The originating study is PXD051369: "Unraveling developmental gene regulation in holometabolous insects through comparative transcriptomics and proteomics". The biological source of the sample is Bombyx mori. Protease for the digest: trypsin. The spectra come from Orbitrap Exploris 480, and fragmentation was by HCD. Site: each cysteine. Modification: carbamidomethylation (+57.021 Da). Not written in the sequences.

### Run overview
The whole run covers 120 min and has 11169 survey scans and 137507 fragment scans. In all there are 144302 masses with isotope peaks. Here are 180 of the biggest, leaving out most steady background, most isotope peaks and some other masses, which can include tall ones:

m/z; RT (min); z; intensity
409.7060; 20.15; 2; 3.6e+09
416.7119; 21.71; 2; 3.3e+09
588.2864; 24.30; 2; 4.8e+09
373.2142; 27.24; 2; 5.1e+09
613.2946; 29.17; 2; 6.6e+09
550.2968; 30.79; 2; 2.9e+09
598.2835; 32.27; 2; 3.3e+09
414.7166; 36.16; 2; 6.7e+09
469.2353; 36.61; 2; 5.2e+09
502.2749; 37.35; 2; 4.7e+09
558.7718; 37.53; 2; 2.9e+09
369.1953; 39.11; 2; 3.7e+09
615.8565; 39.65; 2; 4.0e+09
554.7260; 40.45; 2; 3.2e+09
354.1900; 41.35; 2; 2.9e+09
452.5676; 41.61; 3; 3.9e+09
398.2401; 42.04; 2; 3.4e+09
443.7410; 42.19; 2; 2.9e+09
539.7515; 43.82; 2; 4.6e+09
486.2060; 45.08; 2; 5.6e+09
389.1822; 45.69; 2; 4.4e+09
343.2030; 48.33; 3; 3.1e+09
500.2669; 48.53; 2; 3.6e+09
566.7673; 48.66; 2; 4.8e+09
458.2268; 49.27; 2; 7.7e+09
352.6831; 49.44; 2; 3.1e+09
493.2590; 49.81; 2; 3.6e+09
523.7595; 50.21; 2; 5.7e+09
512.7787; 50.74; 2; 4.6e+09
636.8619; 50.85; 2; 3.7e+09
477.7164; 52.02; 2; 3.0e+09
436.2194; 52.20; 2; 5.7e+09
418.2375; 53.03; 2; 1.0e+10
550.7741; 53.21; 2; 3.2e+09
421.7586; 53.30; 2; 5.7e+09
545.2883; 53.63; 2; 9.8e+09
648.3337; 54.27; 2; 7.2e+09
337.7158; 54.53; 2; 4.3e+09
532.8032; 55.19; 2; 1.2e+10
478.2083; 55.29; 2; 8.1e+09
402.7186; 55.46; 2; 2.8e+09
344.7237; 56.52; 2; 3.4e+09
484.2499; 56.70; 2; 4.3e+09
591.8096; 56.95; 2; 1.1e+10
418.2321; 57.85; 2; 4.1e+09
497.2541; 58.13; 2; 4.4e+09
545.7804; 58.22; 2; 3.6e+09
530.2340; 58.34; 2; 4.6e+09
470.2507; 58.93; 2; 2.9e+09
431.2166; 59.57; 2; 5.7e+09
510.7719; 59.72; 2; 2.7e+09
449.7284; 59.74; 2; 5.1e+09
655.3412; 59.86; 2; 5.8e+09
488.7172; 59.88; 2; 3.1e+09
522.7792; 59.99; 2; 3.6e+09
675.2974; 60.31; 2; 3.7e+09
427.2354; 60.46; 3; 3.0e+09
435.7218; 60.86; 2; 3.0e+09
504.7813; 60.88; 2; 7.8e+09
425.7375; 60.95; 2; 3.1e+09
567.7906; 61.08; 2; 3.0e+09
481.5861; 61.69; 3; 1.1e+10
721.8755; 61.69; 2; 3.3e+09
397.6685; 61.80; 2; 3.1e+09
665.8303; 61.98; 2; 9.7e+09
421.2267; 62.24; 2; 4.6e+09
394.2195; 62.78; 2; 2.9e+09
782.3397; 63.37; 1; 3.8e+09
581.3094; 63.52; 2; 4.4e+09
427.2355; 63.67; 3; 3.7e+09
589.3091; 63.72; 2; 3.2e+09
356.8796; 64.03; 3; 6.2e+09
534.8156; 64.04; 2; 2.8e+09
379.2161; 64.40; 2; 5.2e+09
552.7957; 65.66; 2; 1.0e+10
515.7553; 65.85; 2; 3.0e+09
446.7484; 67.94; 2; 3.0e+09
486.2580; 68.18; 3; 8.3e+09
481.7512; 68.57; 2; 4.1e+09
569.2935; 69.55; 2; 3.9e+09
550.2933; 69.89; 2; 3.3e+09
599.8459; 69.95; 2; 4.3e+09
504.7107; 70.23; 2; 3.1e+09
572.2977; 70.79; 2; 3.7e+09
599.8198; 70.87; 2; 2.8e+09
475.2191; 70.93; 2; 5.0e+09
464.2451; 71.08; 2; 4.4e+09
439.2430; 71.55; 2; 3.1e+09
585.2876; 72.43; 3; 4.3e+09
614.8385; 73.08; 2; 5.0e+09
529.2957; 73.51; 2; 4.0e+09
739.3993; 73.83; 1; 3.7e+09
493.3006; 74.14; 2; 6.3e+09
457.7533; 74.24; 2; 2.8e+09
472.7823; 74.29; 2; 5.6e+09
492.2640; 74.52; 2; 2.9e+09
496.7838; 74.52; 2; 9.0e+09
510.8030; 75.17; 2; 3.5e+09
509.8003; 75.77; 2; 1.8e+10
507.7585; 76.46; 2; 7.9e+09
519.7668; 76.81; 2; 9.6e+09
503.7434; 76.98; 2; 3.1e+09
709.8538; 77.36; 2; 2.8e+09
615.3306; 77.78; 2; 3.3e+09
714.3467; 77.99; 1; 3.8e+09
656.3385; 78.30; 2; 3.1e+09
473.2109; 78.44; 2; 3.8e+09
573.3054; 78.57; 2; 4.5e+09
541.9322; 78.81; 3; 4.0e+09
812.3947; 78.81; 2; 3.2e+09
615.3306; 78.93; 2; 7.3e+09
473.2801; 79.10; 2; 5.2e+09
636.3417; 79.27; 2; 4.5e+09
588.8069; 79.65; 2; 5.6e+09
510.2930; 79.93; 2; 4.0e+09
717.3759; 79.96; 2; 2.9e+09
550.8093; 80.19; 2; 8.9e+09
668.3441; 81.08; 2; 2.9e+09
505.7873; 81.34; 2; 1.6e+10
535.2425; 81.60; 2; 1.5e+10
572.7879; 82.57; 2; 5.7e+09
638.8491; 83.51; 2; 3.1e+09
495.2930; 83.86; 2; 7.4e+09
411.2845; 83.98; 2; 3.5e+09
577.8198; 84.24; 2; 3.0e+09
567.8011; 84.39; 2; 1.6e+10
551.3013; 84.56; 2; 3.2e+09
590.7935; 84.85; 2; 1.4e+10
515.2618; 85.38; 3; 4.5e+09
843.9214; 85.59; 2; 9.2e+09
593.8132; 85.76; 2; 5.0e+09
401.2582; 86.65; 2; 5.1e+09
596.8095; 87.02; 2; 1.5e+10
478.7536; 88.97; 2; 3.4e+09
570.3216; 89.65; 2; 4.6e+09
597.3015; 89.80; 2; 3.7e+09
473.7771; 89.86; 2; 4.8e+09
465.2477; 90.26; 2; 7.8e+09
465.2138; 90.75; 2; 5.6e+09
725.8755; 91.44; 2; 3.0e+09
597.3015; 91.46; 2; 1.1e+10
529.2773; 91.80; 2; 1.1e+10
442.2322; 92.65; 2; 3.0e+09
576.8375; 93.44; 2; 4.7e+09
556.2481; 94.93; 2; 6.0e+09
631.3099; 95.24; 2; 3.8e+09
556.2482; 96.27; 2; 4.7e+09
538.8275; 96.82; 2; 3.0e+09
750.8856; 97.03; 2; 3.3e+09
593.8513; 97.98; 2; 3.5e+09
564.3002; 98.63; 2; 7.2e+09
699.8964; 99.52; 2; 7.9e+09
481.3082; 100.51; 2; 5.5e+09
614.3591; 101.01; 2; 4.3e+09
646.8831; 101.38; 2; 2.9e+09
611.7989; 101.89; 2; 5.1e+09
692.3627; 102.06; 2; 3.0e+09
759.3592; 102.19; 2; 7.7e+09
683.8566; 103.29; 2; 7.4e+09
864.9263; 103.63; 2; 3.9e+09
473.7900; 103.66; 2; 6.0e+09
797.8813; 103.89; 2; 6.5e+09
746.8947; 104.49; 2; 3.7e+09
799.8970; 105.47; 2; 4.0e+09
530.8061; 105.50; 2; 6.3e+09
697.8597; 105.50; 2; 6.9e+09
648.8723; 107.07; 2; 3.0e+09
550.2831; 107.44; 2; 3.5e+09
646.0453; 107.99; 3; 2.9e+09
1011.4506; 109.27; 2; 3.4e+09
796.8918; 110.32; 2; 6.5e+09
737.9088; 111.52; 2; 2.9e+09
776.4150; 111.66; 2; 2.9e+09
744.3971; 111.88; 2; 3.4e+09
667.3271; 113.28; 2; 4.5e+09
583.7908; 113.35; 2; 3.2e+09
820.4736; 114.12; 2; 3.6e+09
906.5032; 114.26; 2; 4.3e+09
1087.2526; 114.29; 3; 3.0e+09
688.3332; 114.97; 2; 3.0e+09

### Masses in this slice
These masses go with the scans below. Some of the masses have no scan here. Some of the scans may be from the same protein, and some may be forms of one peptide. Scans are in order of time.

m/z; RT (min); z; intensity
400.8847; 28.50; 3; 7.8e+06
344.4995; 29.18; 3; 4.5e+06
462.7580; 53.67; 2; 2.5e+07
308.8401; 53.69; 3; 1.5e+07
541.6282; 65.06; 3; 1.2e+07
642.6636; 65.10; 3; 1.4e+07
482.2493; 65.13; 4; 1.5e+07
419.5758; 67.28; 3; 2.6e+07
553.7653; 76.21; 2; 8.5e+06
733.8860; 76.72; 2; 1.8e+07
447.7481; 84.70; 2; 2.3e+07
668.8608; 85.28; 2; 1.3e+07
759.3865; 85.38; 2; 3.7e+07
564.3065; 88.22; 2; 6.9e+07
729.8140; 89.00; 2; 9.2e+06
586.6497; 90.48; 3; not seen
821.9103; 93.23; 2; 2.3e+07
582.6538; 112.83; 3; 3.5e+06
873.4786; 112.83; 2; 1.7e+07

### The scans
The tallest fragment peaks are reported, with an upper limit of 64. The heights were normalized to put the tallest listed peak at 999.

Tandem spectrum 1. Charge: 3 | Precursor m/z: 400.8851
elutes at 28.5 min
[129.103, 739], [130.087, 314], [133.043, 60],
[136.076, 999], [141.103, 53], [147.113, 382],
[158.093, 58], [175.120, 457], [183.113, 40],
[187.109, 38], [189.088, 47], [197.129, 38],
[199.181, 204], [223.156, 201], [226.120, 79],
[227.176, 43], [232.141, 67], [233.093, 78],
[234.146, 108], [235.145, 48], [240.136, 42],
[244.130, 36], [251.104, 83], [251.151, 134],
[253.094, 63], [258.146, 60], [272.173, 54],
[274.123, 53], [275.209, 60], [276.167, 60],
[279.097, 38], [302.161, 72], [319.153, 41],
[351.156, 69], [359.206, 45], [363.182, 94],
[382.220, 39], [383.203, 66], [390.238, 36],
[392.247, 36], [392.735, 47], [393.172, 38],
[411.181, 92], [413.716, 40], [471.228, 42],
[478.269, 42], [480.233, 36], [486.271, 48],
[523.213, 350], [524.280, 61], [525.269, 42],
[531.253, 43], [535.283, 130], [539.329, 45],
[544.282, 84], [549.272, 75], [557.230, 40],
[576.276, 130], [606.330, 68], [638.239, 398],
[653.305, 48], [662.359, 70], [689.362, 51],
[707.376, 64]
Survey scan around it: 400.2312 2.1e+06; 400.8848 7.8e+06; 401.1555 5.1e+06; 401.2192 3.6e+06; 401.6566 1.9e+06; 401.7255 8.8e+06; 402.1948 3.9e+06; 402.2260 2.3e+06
Peak assignments:
* 147.113 = y1 +K
* 234.146 = y2 +S
* 478.269 = y4 +PF
* 606.330 = y6 +AG
* 707.376 = y7 +T
* 480.233 = y9^2+ +DH
* 544.282 = y10^2+ +K
* 129.103 = y1-18
* 130.087 = y1-17
* 689.362 = y7-18
* 413.716 = y8-18^2+
* 471.228 = y9-18^2+
Interpretation: IKDHTAGPFSK
Estimated confidence: confident, 99%
Protein: Glycogen debranching enzyme (A0A8R2R4E8)

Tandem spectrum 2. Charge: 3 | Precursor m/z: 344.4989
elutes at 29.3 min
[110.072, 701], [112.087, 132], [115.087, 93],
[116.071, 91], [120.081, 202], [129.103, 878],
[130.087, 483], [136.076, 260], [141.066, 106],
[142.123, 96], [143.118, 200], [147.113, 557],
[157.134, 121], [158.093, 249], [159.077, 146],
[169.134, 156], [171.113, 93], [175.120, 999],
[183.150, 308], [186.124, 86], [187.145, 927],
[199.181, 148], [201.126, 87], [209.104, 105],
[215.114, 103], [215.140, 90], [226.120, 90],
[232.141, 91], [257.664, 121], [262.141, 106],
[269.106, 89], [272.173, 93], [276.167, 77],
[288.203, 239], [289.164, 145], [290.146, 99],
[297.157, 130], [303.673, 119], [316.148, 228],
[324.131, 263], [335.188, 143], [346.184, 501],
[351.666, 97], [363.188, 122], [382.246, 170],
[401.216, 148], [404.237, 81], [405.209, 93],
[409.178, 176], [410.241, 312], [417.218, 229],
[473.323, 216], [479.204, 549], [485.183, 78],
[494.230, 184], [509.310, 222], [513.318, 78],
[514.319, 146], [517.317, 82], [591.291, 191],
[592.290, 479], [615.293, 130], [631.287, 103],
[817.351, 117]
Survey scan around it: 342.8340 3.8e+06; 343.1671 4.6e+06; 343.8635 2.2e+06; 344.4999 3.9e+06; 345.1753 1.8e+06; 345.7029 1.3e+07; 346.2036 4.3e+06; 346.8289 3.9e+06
Peak assignments:
* 147.113 = y1 +K
* 262.141 = y2 +D
* 363.188 = y3 +T
* 494.230 = y4 +M
* 631.287 = y5 +H
* 316.148 = y5^2+
* 351.666 = y6^2+ +A
* 817.351 = y7 +D
* 409.178 = y7^2+
* 215.140 = b2 +TI
* 129.103 = y1-18
* 130.087 = y1-17
* 187.145 = a2
* 324.131 = int(DAH)
* 485.183 = int(HMTD)
* 110.072 = imm. H
Interpretation: TIDAHMTDK
Estimated confidence: confident, 99%
Protein: Glycogen debranching enzyme (A0A8R2R4E8)

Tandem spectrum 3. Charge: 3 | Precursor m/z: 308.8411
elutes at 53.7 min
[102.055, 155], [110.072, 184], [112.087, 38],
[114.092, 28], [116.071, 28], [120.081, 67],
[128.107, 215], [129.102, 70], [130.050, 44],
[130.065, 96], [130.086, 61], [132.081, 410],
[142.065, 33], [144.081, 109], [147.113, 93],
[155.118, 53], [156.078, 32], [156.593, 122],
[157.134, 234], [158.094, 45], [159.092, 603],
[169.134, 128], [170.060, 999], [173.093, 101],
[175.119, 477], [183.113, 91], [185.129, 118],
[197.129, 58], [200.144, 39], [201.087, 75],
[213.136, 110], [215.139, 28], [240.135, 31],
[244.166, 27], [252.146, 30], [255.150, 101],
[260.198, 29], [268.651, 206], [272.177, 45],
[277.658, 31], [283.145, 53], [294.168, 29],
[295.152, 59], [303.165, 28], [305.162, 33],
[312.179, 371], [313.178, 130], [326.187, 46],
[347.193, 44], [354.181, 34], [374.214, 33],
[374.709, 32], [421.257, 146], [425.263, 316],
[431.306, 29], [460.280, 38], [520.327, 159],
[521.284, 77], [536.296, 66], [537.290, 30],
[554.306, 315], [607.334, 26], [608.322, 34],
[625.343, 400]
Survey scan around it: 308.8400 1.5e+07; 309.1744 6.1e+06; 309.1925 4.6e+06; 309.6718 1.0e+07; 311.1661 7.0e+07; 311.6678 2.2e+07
Peak assignments:
* 175.119 = y1 +R
* 312.179 = y2 +H
* 156.593 = y2^2+
* 425.263 = y3 +L
* 213.136 = y3^2+
* 554.306 = y4 +E
* 277.658 = y4^2+
* 625.343 = y5 +A
* 313.178 = y5^2+
* 158.094 = y1-17
* 294.168 = y2-18
* 295.152 = y2-17
* 536.296 = y4-18
* 268.651 = y4-18^2+
* 607.334 = y5-18
* 608.322 = y5-17
* 272.177 = a2
* 303.165 = precursor-17^3+
* 157.134 = int(LA-28)
* 173.093 = int(AE-28)
* 185.129 = int(LA)
* 201.087 = int(AE)
* 102.055 = imm. E
* 110.072 = imm. H
* 112.087 = imm. R-17
* 159.092 = imm. W
Interpretation: WLAELHR
Estimated confidence: confident, 99%
Protein: Glycogen debranching enzyme (A0A8R2R4E8)

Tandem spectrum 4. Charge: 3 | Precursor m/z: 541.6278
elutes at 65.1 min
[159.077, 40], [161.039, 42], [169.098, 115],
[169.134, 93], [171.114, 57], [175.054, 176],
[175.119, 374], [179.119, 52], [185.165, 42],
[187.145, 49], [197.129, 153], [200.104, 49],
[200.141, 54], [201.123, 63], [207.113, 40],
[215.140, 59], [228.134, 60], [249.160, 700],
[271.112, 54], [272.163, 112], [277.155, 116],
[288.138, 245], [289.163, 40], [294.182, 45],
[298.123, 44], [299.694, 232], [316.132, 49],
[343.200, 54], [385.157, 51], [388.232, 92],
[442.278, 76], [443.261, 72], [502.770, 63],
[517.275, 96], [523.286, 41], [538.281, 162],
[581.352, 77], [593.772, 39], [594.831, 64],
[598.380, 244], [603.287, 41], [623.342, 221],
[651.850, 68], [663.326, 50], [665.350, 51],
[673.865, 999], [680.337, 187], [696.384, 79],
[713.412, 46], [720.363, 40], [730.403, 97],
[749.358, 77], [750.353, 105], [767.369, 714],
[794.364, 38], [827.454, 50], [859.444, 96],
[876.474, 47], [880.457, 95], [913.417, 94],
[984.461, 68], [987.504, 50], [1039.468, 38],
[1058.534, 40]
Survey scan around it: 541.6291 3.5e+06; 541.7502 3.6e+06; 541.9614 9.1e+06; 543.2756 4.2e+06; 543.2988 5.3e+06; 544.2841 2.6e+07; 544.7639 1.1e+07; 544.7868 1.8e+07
Peak assignments:
* 175.119 = y1 +R
* 598.380 = y5
* 299.694 = y5^2+
* 713.412 = y6 +D
* 876.474 = y7 +Y
* 502.770 = y8^2+ +Q
* 538.281 = y9^2+ +A
* 594.831 = y10^2+ +L
* 623.342 = y11^2+ +G
* 673.865 = y12^2+ +T
* 730.403 = y13^2+ +I
* 277.155 = b2 +YI
* 581.352 = y5-17
* 696.384 = y6-17
* 859.444 = y7-17
* 987.504 = y8-17
* 1058.534 = y9-17
* 665.350 = y12-17^2+
* 249.160 = a2
* 159.077 = int(TG)
* 169.098 = int(AP)
* 169.134 = int(PV-28)
* 171.114 = int(GL)
* 187.145 = int(IT-28)
* 197.129 = int(PV)
* 200.104 = int(AQ)
* 215.140 = int(IT)
* 272.163 = int(ITG)
* 343.200 = int(TGLA)
Interpretation: YITGLAQYDAPVRR
Estimated confidence: confident, 99%
Protein: Glycogen debranching enzyme (A0A8R2R4E8)

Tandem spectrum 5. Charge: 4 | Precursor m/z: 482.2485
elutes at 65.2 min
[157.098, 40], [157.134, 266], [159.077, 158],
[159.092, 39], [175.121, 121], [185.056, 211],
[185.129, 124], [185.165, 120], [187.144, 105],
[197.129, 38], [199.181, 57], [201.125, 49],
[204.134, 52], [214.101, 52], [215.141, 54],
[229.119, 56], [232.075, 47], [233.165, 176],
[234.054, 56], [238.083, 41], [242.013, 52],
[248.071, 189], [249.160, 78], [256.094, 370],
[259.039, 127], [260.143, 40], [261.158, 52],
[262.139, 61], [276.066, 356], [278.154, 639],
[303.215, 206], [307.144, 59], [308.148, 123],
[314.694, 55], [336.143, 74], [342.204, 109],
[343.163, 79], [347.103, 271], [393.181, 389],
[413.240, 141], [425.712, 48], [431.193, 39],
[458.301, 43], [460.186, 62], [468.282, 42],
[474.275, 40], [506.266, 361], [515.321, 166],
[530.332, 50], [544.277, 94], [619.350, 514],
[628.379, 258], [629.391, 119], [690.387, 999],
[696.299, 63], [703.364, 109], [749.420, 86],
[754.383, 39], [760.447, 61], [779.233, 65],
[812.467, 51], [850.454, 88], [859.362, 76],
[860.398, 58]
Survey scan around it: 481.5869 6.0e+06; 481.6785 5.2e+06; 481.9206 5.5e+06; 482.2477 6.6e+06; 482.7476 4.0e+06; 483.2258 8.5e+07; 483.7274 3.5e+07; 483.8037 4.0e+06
Peak assignments:
* 175.121 = y1 +R
* 303.215 = y2 +K
* 628.379 = y5 +PID
* 314.694 = y5^2+
* 812.467 = y7 +PS
* 754.383 = y13^2+
Interpretation: AALYDLTHDNPSPIDKR
Estimated confidence: fairly confident, 90%
Protein: Glycogen debranching enzyme (A0A8R2R4E8)
Looks chimeric with: DCALIDMK [z=2] - b2 276.066, y2 278.154, b3 347.103, y3 393.181, b4 460.186, y4 506.266, y5 619.350, y6 690.387

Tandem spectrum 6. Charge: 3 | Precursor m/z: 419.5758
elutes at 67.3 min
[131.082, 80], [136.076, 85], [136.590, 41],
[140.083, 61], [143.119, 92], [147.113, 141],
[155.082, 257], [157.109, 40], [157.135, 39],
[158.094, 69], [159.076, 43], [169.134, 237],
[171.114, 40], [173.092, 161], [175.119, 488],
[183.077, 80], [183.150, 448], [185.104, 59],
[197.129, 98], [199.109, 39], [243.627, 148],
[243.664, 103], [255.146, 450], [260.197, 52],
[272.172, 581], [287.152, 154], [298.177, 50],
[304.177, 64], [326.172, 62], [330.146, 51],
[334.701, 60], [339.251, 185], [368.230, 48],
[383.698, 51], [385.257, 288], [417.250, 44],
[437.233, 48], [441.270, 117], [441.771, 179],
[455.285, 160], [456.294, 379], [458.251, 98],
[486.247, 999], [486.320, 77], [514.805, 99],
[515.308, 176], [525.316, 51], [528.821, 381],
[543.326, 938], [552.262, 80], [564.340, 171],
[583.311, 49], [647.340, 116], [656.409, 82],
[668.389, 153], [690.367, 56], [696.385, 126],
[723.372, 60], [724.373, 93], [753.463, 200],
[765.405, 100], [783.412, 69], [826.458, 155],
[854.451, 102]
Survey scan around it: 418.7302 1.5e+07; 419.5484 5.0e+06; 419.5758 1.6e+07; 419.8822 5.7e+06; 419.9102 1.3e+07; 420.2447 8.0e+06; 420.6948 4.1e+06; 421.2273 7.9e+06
Peak assignments:
* 175.119 = y1 +R
* 272.172 = y2 +P
* 136.590 = y2^2+
* 385.257 = y3 +L
* 456.294 = y4 +A
* 543.326 = y5 +S
* 656.409 = y6 +I
* 753.463 = y7 +P
* 455.285 = y8^2+ +R
* 528.821 = y9^2+ +F
* 564.340 = y10^2+ +A
* 157.109 = y1-18
* 158.094 = y1-17
* 255.146 = y2-17
* 368.230 = y3-17
* 525.316 = y5-18
* 183.077 = b2-18
* 330.146 = b3-18
* 486.247 = b4-18
* 243.627 = b4-18^2+
* 696.385 = b6-18
* 783.412 = b7-18
* 854.451 = b8-18
* 173.092 = a2
* 131.082 = int(SA-28)
* 159.076 = int(SA)
* 298.177 = int(PIS)
* 304.177 = int(FR)
Interpretation: EAFRPISALPR
Estimated confidence: confident, 99%
Protein: Glycogen debranching enzyme (A0A8R2R4E8)

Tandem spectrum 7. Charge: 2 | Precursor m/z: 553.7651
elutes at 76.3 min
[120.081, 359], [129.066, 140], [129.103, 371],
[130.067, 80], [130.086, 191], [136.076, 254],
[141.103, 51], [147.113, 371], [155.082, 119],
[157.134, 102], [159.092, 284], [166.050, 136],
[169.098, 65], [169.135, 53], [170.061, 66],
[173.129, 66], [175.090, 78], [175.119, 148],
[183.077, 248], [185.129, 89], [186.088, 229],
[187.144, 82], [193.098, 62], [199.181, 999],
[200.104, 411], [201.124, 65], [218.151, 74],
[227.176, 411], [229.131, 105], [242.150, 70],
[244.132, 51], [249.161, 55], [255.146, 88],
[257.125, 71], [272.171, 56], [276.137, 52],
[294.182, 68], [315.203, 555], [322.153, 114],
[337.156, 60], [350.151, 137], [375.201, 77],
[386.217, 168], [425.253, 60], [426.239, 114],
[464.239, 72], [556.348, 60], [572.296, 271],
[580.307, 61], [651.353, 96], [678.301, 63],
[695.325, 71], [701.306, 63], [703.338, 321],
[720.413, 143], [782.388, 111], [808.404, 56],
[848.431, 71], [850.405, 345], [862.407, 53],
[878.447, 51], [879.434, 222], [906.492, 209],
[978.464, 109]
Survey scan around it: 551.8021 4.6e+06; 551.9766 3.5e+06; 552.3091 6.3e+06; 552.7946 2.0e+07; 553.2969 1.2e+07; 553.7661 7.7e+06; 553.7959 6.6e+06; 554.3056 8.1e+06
Peak assignments:
* 175.119 = y1 +R
* 272.171 = y2 +P
* 386.217 = y4 +GG
* 572.296 = y5 +W
* 703.338 = y6 +M
* 850.405 = y7 +F
* 978.464 = y9 +GA
* 129.066 = b2 +GA
* 186.088 = b3 +G
* 257.125 = b4 +A
* 255.146 = y2-17
* 229.131 = a4
* 200.104 = int(AGA)
* 276.137 = int(GAF)
* 350.151 = int(AFM)
* 120.081 = imm. F
* 159.092 = imm. W
Interpretation: GAGAFMWGGPR
Estimated confidence: confident, 99%
Protein: Glycogen debranching enzyme (A0A8R2R4E8)

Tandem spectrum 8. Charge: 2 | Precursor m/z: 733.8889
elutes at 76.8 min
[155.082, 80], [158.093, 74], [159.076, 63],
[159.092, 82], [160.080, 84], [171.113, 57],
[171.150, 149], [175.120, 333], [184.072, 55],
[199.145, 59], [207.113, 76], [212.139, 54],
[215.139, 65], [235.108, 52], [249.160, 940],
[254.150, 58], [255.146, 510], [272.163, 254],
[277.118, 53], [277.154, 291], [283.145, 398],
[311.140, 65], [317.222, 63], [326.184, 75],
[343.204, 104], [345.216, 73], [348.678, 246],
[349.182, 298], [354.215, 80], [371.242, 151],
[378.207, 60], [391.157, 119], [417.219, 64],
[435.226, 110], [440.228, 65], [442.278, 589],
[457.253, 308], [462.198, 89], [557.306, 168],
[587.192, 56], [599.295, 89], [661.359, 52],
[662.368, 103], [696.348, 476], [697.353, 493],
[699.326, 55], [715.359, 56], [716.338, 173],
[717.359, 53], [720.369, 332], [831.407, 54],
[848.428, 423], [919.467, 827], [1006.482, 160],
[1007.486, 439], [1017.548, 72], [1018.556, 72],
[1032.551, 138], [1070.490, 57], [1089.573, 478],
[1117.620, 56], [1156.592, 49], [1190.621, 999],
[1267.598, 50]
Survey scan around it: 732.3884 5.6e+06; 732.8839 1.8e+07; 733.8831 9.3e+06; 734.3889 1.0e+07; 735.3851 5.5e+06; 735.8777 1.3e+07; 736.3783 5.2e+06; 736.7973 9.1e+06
Compared with scan 4, this peptide measures about 156.10 Da lighter. Recurring here: scan 4's b2 and y1. Moved by the same mass: that scan's y5 to 442.278 (y4 here), y6 to 557.306 (y5 here), y7 to 720.369 (y6 here).
Peak assignments:
* 175.120 = y1 +R
* 371.242 = y3 +PV
* 442.278 = y4 +A
* 557.306 = y5 +D
* 720.369 = y6 +Y
* 848.428 = y7 +Q
* 919.467 = y8 +A
* 1032.551 = y9 +L
* 1089.573 = y10 +G
* 1190.621 = y11 +T
* 277.154 = b2 +YI
* 378.207 = b3 +T
* 435.226 = b4 +G
* 158.093 = y1-17
* 354.215 = y3-17
* 831.407 = y7-17
* 417.219 = b4-18
* 1007.486 = b9-18
* 249.160 = a2
* 159.076 = int(TG)
* 171.113 = int(GL)
* 215.139 = int(IT)
* 254.150 = int(ITG-18)
* 272.163 = int(ITG)
Interpretation: YITGLAQYDAPVR
Estimated confidence: confident, 99%
Protein: Glycogen debranching enzyme (A0A8R2R4E8)

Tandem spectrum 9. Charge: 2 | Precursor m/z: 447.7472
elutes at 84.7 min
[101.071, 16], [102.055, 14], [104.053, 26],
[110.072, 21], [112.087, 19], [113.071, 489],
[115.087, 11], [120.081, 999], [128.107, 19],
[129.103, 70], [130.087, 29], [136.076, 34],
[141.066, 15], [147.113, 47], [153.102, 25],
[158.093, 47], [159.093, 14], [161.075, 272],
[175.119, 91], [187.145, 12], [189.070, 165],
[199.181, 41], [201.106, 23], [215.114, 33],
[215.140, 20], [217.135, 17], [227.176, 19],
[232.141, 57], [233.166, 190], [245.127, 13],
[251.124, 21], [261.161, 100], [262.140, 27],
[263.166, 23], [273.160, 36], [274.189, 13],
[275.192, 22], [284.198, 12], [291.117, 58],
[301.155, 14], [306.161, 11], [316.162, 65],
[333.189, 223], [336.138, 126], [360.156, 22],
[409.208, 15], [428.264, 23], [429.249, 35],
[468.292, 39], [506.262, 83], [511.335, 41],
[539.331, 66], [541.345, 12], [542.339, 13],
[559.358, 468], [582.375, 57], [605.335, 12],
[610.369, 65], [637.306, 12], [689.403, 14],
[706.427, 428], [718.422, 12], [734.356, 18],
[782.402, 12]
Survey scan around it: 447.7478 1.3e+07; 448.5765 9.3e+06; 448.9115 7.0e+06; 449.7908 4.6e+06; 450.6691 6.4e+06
Peak assignments:
* 175.119 = y1 +R
* 232.141 = y2 +G
* 333.189 = y3 +T
* 559.358 = y5 +LL
* 706.427 = y6 +F
* 189.070 = b2 +GM
* 336.138 = b3 +F
* 158.093 = y1-17
* 215.114 = y2-17
* 316.162 = y3-17
* 428.264 = y4-18
* 429.249 = y4-17
* 541.345 = y5-18
* 689.403 = y6-17
* 161.075 = a2
* 187.145 = int(LT-28)
* 199.181 = int(LL-28)
* 215.140 = int(LT)
* 227.176 = int(LL)
* 233.166 = int(FL-28)
* 261.161 = int(FL)
* 104.053 = imm. M
* 112.087 = imm. R-17
* 120.081 = imm. F
Interpretation: GMFLLTGR
Estimated confidence: fairly confident, 90%
Protein: Glycogen debranching enzyme (A0A8R2R4E8)

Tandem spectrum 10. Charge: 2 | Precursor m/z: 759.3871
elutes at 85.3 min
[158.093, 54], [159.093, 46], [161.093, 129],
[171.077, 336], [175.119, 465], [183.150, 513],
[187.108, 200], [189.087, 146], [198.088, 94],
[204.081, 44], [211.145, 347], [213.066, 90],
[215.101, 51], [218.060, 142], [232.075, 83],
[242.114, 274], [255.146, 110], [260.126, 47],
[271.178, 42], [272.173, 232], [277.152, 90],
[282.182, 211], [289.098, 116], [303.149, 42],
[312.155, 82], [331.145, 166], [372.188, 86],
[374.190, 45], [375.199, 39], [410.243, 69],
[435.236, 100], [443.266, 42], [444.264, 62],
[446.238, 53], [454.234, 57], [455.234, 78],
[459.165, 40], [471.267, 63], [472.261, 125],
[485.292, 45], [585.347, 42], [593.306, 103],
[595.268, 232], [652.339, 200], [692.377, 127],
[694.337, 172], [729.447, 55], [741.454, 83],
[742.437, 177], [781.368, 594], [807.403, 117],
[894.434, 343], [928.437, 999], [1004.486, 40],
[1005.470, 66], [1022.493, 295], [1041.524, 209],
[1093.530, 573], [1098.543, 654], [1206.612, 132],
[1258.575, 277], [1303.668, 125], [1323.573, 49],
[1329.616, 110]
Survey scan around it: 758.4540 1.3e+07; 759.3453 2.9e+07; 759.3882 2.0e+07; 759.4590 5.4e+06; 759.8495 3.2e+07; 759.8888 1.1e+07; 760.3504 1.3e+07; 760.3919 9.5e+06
Peak assignments:
* 175.119 = y1 +R
* 375.199 = y3 +AE
* 446.238 = y4 +A
* 593.306 = y5 +F
* 692.377 = y6 +V
* 807.403 = y7 +D
* 894.434 = y8 +S
* 1022.493 = y9 +Q
* 1093.530 = y10 +A
* 1206.612 = y11 +L
* 1303.668 = y12 +P
* 652.339 = y12^2+
* 215.101 = b2 +DV
* 312.155 = b3 +P
* 158.093 = y1-17
* 1004.486 = y9-18
* 1005.470 = y9-17
* 694.337 = b7-17
* 187.108 = a2
* 282.182 = int(PLA)
* 410.243 = int(PLAQ)
Interpretation: DVPLAQSDVFAAER
Estimated confidence: confident, 99%
Protein: Glycogen debranching enzyme (A0A8R2R4E8)

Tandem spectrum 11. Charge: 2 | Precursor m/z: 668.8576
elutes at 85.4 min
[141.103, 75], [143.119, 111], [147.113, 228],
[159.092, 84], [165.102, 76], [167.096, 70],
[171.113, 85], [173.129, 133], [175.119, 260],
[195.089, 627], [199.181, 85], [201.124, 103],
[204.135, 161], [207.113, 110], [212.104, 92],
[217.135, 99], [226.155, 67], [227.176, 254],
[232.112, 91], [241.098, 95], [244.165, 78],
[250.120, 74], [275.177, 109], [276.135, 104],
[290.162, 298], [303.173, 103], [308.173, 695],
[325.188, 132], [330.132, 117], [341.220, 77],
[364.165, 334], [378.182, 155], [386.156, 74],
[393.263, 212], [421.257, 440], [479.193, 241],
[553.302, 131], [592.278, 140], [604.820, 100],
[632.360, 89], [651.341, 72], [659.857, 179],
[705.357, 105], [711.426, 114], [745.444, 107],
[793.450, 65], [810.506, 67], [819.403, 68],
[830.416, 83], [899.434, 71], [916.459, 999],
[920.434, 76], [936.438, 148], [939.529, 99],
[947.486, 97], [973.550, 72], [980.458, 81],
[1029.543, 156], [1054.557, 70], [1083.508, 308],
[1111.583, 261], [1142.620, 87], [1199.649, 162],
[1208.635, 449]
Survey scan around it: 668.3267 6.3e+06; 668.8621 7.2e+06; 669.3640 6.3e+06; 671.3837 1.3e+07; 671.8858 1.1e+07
Peak assignments:
* 147.113 = y1 +K
* 204.135 = y2 +G
* 364.165 = y3 +C
* 479.193 = y4 +D
* 592.278 = y5 +L
* 705.357 = y6 +L
* 819.403 = y7 +N
* 916.459 = y8 +P
* 1029.543 = y9 +I
* 1142.620 = y10 +L
* 1199.649 = y11 +G
* 195.089 = b2 +HG
* 308.173 = b3 +L
* 421.257 = b4 +I
* 745.444 = b7 +PNL
* 973.550 = b9 +LD
* 899.434 = y8-17
* 290.162 = b3-18
* 167.096 = a2
* 393.263 = a4
* 659.857 = precursor-18^2+
* 143.119 = int(GL-28)
* 171.113 = int(GL)
* 199.181 = int(LI-28)
* 212.104 = int(PN)
* 227.176 = int(LI)
* 325.188 = int(IPN)
* 341.220 = int(NLL)
* 553.302 = int(PNLLD)
Interpretation: HGLIPNLLDCGK
Estimated confidence: confident, 99%
Protein: Glycogen debranching enzyme (A0A8R2R4E8)

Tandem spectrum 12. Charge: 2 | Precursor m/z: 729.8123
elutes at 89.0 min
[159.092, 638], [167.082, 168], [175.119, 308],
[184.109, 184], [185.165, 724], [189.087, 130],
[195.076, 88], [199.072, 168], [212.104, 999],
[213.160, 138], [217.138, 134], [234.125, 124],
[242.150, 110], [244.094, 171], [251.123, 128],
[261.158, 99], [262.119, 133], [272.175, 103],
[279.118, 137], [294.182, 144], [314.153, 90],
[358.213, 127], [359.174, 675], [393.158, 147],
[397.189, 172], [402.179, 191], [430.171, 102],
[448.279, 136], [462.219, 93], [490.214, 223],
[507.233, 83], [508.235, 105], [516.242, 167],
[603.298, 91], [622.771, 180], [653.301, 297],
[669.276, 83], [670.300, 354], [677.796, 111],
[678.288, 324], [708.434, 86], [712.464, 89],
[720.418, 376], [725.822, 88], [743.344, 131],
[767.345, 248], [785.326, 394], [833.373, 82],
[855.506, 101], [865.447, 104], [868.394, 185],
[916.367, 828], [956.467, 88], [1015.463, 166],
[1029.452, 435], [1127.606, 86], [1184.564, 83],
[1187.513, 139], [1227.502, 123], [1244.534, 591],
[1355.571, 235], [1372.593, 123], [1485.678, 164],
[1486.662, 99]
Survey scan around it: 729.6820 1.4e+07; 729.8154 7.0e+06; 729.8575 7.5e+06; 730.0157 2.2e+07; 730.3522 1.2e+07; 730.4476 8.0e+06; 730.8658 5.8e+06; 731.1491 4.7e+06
Peak assignments:
* 175.119 = y1 +R
* 507.233 = y4 +TCA
* 670.300 = y5 +Y
* 785.326 = y6 +D
* 916.367 = y7 +M
* 1029.452 = y8 +L
* 244.094 = b3 +AGD
* 430.171 = b4 +W
* 402.179 = a4
* 159.092 = imm. W
Interpretation: AGDWLMDYTCAR
Estimated confidence: confident, 99%
Protein: Glycogen debranching enzyme (A0A8R2R4E8)

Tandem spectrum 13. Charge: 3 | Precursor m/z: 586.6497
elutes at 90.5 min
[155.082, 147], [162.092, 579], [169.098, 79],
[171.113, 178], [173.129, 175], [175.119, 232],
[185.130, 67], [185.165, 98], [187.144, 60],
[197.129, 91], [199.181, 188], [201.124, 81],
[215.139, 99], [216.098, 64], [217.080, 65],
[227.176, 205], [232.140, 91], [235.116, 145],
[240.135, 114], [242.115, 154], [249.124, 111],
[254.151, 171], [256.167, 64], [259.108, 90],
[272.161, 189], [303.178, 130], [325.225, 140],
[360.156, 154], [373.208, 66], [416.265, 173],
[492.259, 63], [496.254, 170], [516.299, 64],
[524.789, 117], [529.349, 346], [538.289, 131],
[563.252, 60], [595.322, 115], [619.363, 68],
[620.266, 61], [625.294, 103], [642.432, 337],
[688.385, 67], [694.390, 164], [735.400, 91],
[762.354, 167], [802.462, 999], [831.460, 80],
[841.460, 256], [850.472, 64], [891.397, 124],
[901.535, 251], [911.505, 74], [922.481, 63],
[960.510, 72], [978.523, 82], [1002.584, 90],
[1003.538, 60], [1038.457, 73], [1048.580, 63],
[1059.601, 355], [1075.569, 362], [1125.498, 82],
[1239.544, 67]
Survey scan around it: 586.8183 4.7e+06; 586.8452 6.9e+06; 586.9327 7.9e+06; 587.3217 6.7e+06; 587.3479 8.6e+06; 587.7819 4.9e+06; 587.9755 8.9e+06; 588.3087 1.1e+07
Peak assignments:
* 175.119 = y1 +R
* 496.254 = y4 +GYT
* 595.322 = y5 +V
* 694.390 = y6 +V
* 841.460 = y7 +F
* 978.523 = y8 +H
* 1075.569 = y9 +P
* 538.289 = y9^2+
* 155.082 = b2 +PG
* 242.115 = b3 +S
* 960.510 = y8-18
Interpretation: PGSLSAGLPHFVVGYTR
Estimated confidence: confident, 99%
Protein: Glycogen debranching enzyme (A0A8R2R4E8)

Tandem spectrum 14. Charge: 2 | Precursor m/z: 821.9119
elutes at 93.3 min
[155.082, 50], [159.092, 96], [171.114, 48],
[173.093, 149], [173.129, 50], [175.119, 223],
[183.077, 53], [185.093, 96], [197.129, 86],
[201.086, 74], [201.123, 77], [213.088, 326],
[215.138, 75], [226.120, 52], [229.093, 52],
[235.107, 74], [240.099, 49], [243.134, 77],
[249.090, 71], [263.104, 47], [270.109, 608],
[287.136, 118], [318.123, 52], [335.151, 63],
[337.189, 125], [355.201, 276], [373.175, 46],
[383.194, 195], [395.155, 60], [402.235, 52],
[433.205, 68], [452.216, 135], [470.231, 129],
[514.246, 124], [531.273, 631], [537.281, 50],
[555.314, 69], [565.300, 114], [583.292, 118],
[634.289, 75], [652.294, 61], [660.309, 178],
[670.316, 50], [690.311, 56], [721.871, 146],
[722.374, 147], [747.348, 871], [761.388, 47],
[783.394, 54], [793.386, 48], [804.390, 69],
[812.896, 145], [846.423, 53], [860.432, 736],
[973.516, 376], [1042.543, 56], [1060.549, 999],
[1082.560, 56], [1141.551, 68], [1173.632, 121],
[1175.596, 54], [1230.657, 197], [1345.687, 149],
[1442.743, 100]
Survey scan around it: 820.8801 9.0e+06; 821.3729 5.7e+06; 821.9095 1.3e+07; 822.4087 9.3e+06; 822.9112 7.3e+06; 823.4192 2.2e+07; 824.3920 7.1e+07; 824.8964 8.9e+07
Peak assignments:
* 175.119 = y1 +R
* 335.151 = y2 +C
* 531.273 = y4 +PV
* 660.309 = y5 +E
* 747.348 = y6 +S
* 860.432 = y7 +L
* 973.516 = y8 +L
* 1060.549 = y9 +S
* 1173.632 = y10 +L
* 1230.657 = y11 +G
* 1345.687 = y12 +D
* 1442.743 = y13 +P
* 721.871 = y13^2+
* 201.086 = b2 +EA
* 783.394 = b8
* 318.123 = y2-17
* 514.246 = y4-17
* 1042.543 = y9-18
* 183.077 = b2-18
* 395.155 = b4-18
* 652.294 = b7-18
* 173.093 = a2
* 171.114 = int(GL)
* 173.129 = int(LS-28)
* 185.093 = int(PD-28)
* 197.129 = int(PV)
* 201.123 = int(LS)
* 213.088 = int(PD)
* 270.109 = int(PDG)
* 373.175 = int(DGLS)
* 383.194 = int(PDGL)
* 722.374 = y13^2+ isotope
Interpretation: EAPDGLSLLSEPVCR
Estimated confidence: confident, 99%
Protein: Glycogen debranching enzyme (A0A8R2R4E8)

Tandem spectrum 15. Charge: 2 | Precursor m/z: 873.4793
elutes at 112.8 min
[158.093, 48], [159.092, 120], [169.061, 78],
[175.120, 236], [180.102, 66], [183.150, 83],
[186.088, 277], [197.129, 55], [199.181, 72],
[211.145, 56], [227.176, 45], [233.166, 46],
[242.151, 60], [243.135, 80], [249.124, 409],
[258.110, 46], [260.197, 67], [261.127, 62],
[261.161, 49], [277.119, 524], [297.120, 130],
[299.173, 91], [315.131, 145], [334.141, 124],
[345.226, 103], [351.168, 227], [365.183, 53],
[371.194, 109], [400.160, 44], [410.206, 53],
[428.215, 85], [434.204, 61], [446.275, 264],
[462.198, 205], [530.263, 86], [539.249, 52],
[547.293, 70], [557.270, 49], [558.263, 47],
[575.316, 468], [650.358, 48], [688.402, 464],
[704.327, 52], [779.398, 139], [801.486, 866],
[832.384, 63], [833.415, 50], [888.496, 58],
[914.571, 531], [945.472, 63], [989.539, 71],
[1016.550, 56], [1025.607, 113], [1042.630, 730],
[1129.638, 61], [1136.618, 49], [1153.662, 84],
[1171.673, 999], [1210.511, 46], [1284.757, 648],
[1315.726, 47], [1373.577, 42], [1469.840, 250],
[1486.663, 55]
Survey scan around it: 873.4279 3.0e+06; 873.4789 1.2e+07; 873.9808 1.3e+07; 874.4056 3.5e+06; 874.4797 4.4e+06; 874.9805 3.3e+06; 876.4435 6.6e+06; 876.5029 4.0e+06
Peak assignments:
* 175.120 = y1 +R
* 345.226 = y3 +GL
* 446.275 = y4 +T
* 575.316 = y5 +E
* 688.402 = y6 +I
* 801.486 = y7 +L
* 914.571 = y8 +I
* 1042.630 = y9 +Q
* 1171.673 = y10 +E
* 1284.757 = y11 +L
* 1469.840 = y13 +GQ
* 277.119 = b2 +FE
* 334.141 = b3 +G
* 462.198 = b4 +Q
* 704.327 = b6 +LE
* 832.384 = b7 +Q
* 945.472 = b8 +I
* 158.093 = y1-17
* 1025.607 = y9-17
* 1153.662 = y10-18
* 557.270 = b5-18
* 558.263 = b5-17
* 249.124 = a2
* 434.204 = a4
* 186.088 = int(GQ)
* 199.181 = int(IL-28)
* 227.176 = int(IL)
* 242.151 = int(QL)
* 243.135 = int(LE)
* 258.110 = int(EQ)
* 297.120 = int(EGQ-18)
* 299.173 = int(GQL)
* 315.131 = int(EGQ)
* 371.194 = int(QLE)
* 428.215 = int(EGQL)
Interpretation: FEGQLEQILIETGLR
Estimated confidence: confident, 99%
Protein: Glycogen debranching enzyme (A0A8R2R4E8)

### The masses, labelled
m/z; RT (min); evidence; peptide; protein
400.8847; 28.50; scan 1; IKDHTAGPFSK; Glycogen debranching enzyme (A0A8R2R4E8)
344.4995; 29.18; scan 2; TIDAHMTDK; Glycogen debranching enzyme (A0A8R2R4E8)
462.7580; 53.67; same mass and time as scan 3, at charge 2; WLAELHR; Glycogen debranching enzyme (A0A8R2R4E8)
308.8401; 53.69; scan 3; WLAELHR; Glycogen debranching enzyme (A0A8R2R4E8)
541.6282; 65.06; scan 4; YITGLAQYDAPVRR; Glycogen debranching enzyme (A0A8R2R4E8)
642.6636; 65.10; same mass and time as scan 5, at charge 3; AALYDLTHDNPSPIDKR; Glycogen debranching enzyme (A0A8R2R4E8)
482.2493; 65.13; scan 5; AALYDLTHDNPSPIDKR; Glycogen debranching enzyme (A0A8R2R4E8)
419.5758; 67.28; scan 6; EAFRPISALPR; Glycogen debranching enzyme (A0A8R2R4E8)
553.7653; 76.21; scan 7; GAGAFMWGGPR; Glycogen debranching enzyme (A0A8R2R4E8)
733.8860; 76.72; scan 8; YITGLAQYDAPVR; Glycogen debranching enzyme (A0A8R2R4E8)
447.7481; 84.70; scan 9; GMFLLTGR; Glycogen debranching enzyme (A0A8R2R4E8)
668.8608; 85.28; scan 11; HGLIPNLLDCGK; Glycogen debranching enzyme (A0A8R2R4E8)
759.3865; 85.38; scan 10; DVPLAQSDVFAAER; Glycogen debranching enzyme (A0A8R2R4E8)
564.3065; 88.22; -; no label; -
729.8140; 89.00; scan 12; AGDWLMDYTCAR; Glycogen debranching enzyme (A0A8R2R4E8)
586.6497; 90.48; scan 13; PGSLSAGLPHFVVGYTR; Glycogen debranching enzyme (A0A8R2R4E8)
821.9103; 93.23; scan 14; EAPDGLSLLSEPVCR; Glycogen debranching enzyme (A0A8R2R4E8)
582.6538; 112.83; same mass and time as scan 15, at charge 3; FEGQLEQILIETGLR; Glycogen debranching enzyme (A0A8R2R4E8)
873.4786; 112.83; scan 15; FEGQLEQILIETGLR; Glycogen debranching enzyme (A0A8R2R4E8)

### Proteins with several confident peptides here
- Scans 1, 2, 3, 4, 5, 6, 7, 8, 9, 10, 11, 12, 13, 14 and 15: 15 peptides of Glycogen debranching enzyme (A0A8R2R4E8). These scans cover residues 678-688, 697-713, 844-869, 873-900, 1022-1033, 1049-1059, 1130-1146, 1158-1165, 1182-1193, 1216-1230, 1269-1277 and 1340-1346 of its 1585 residues.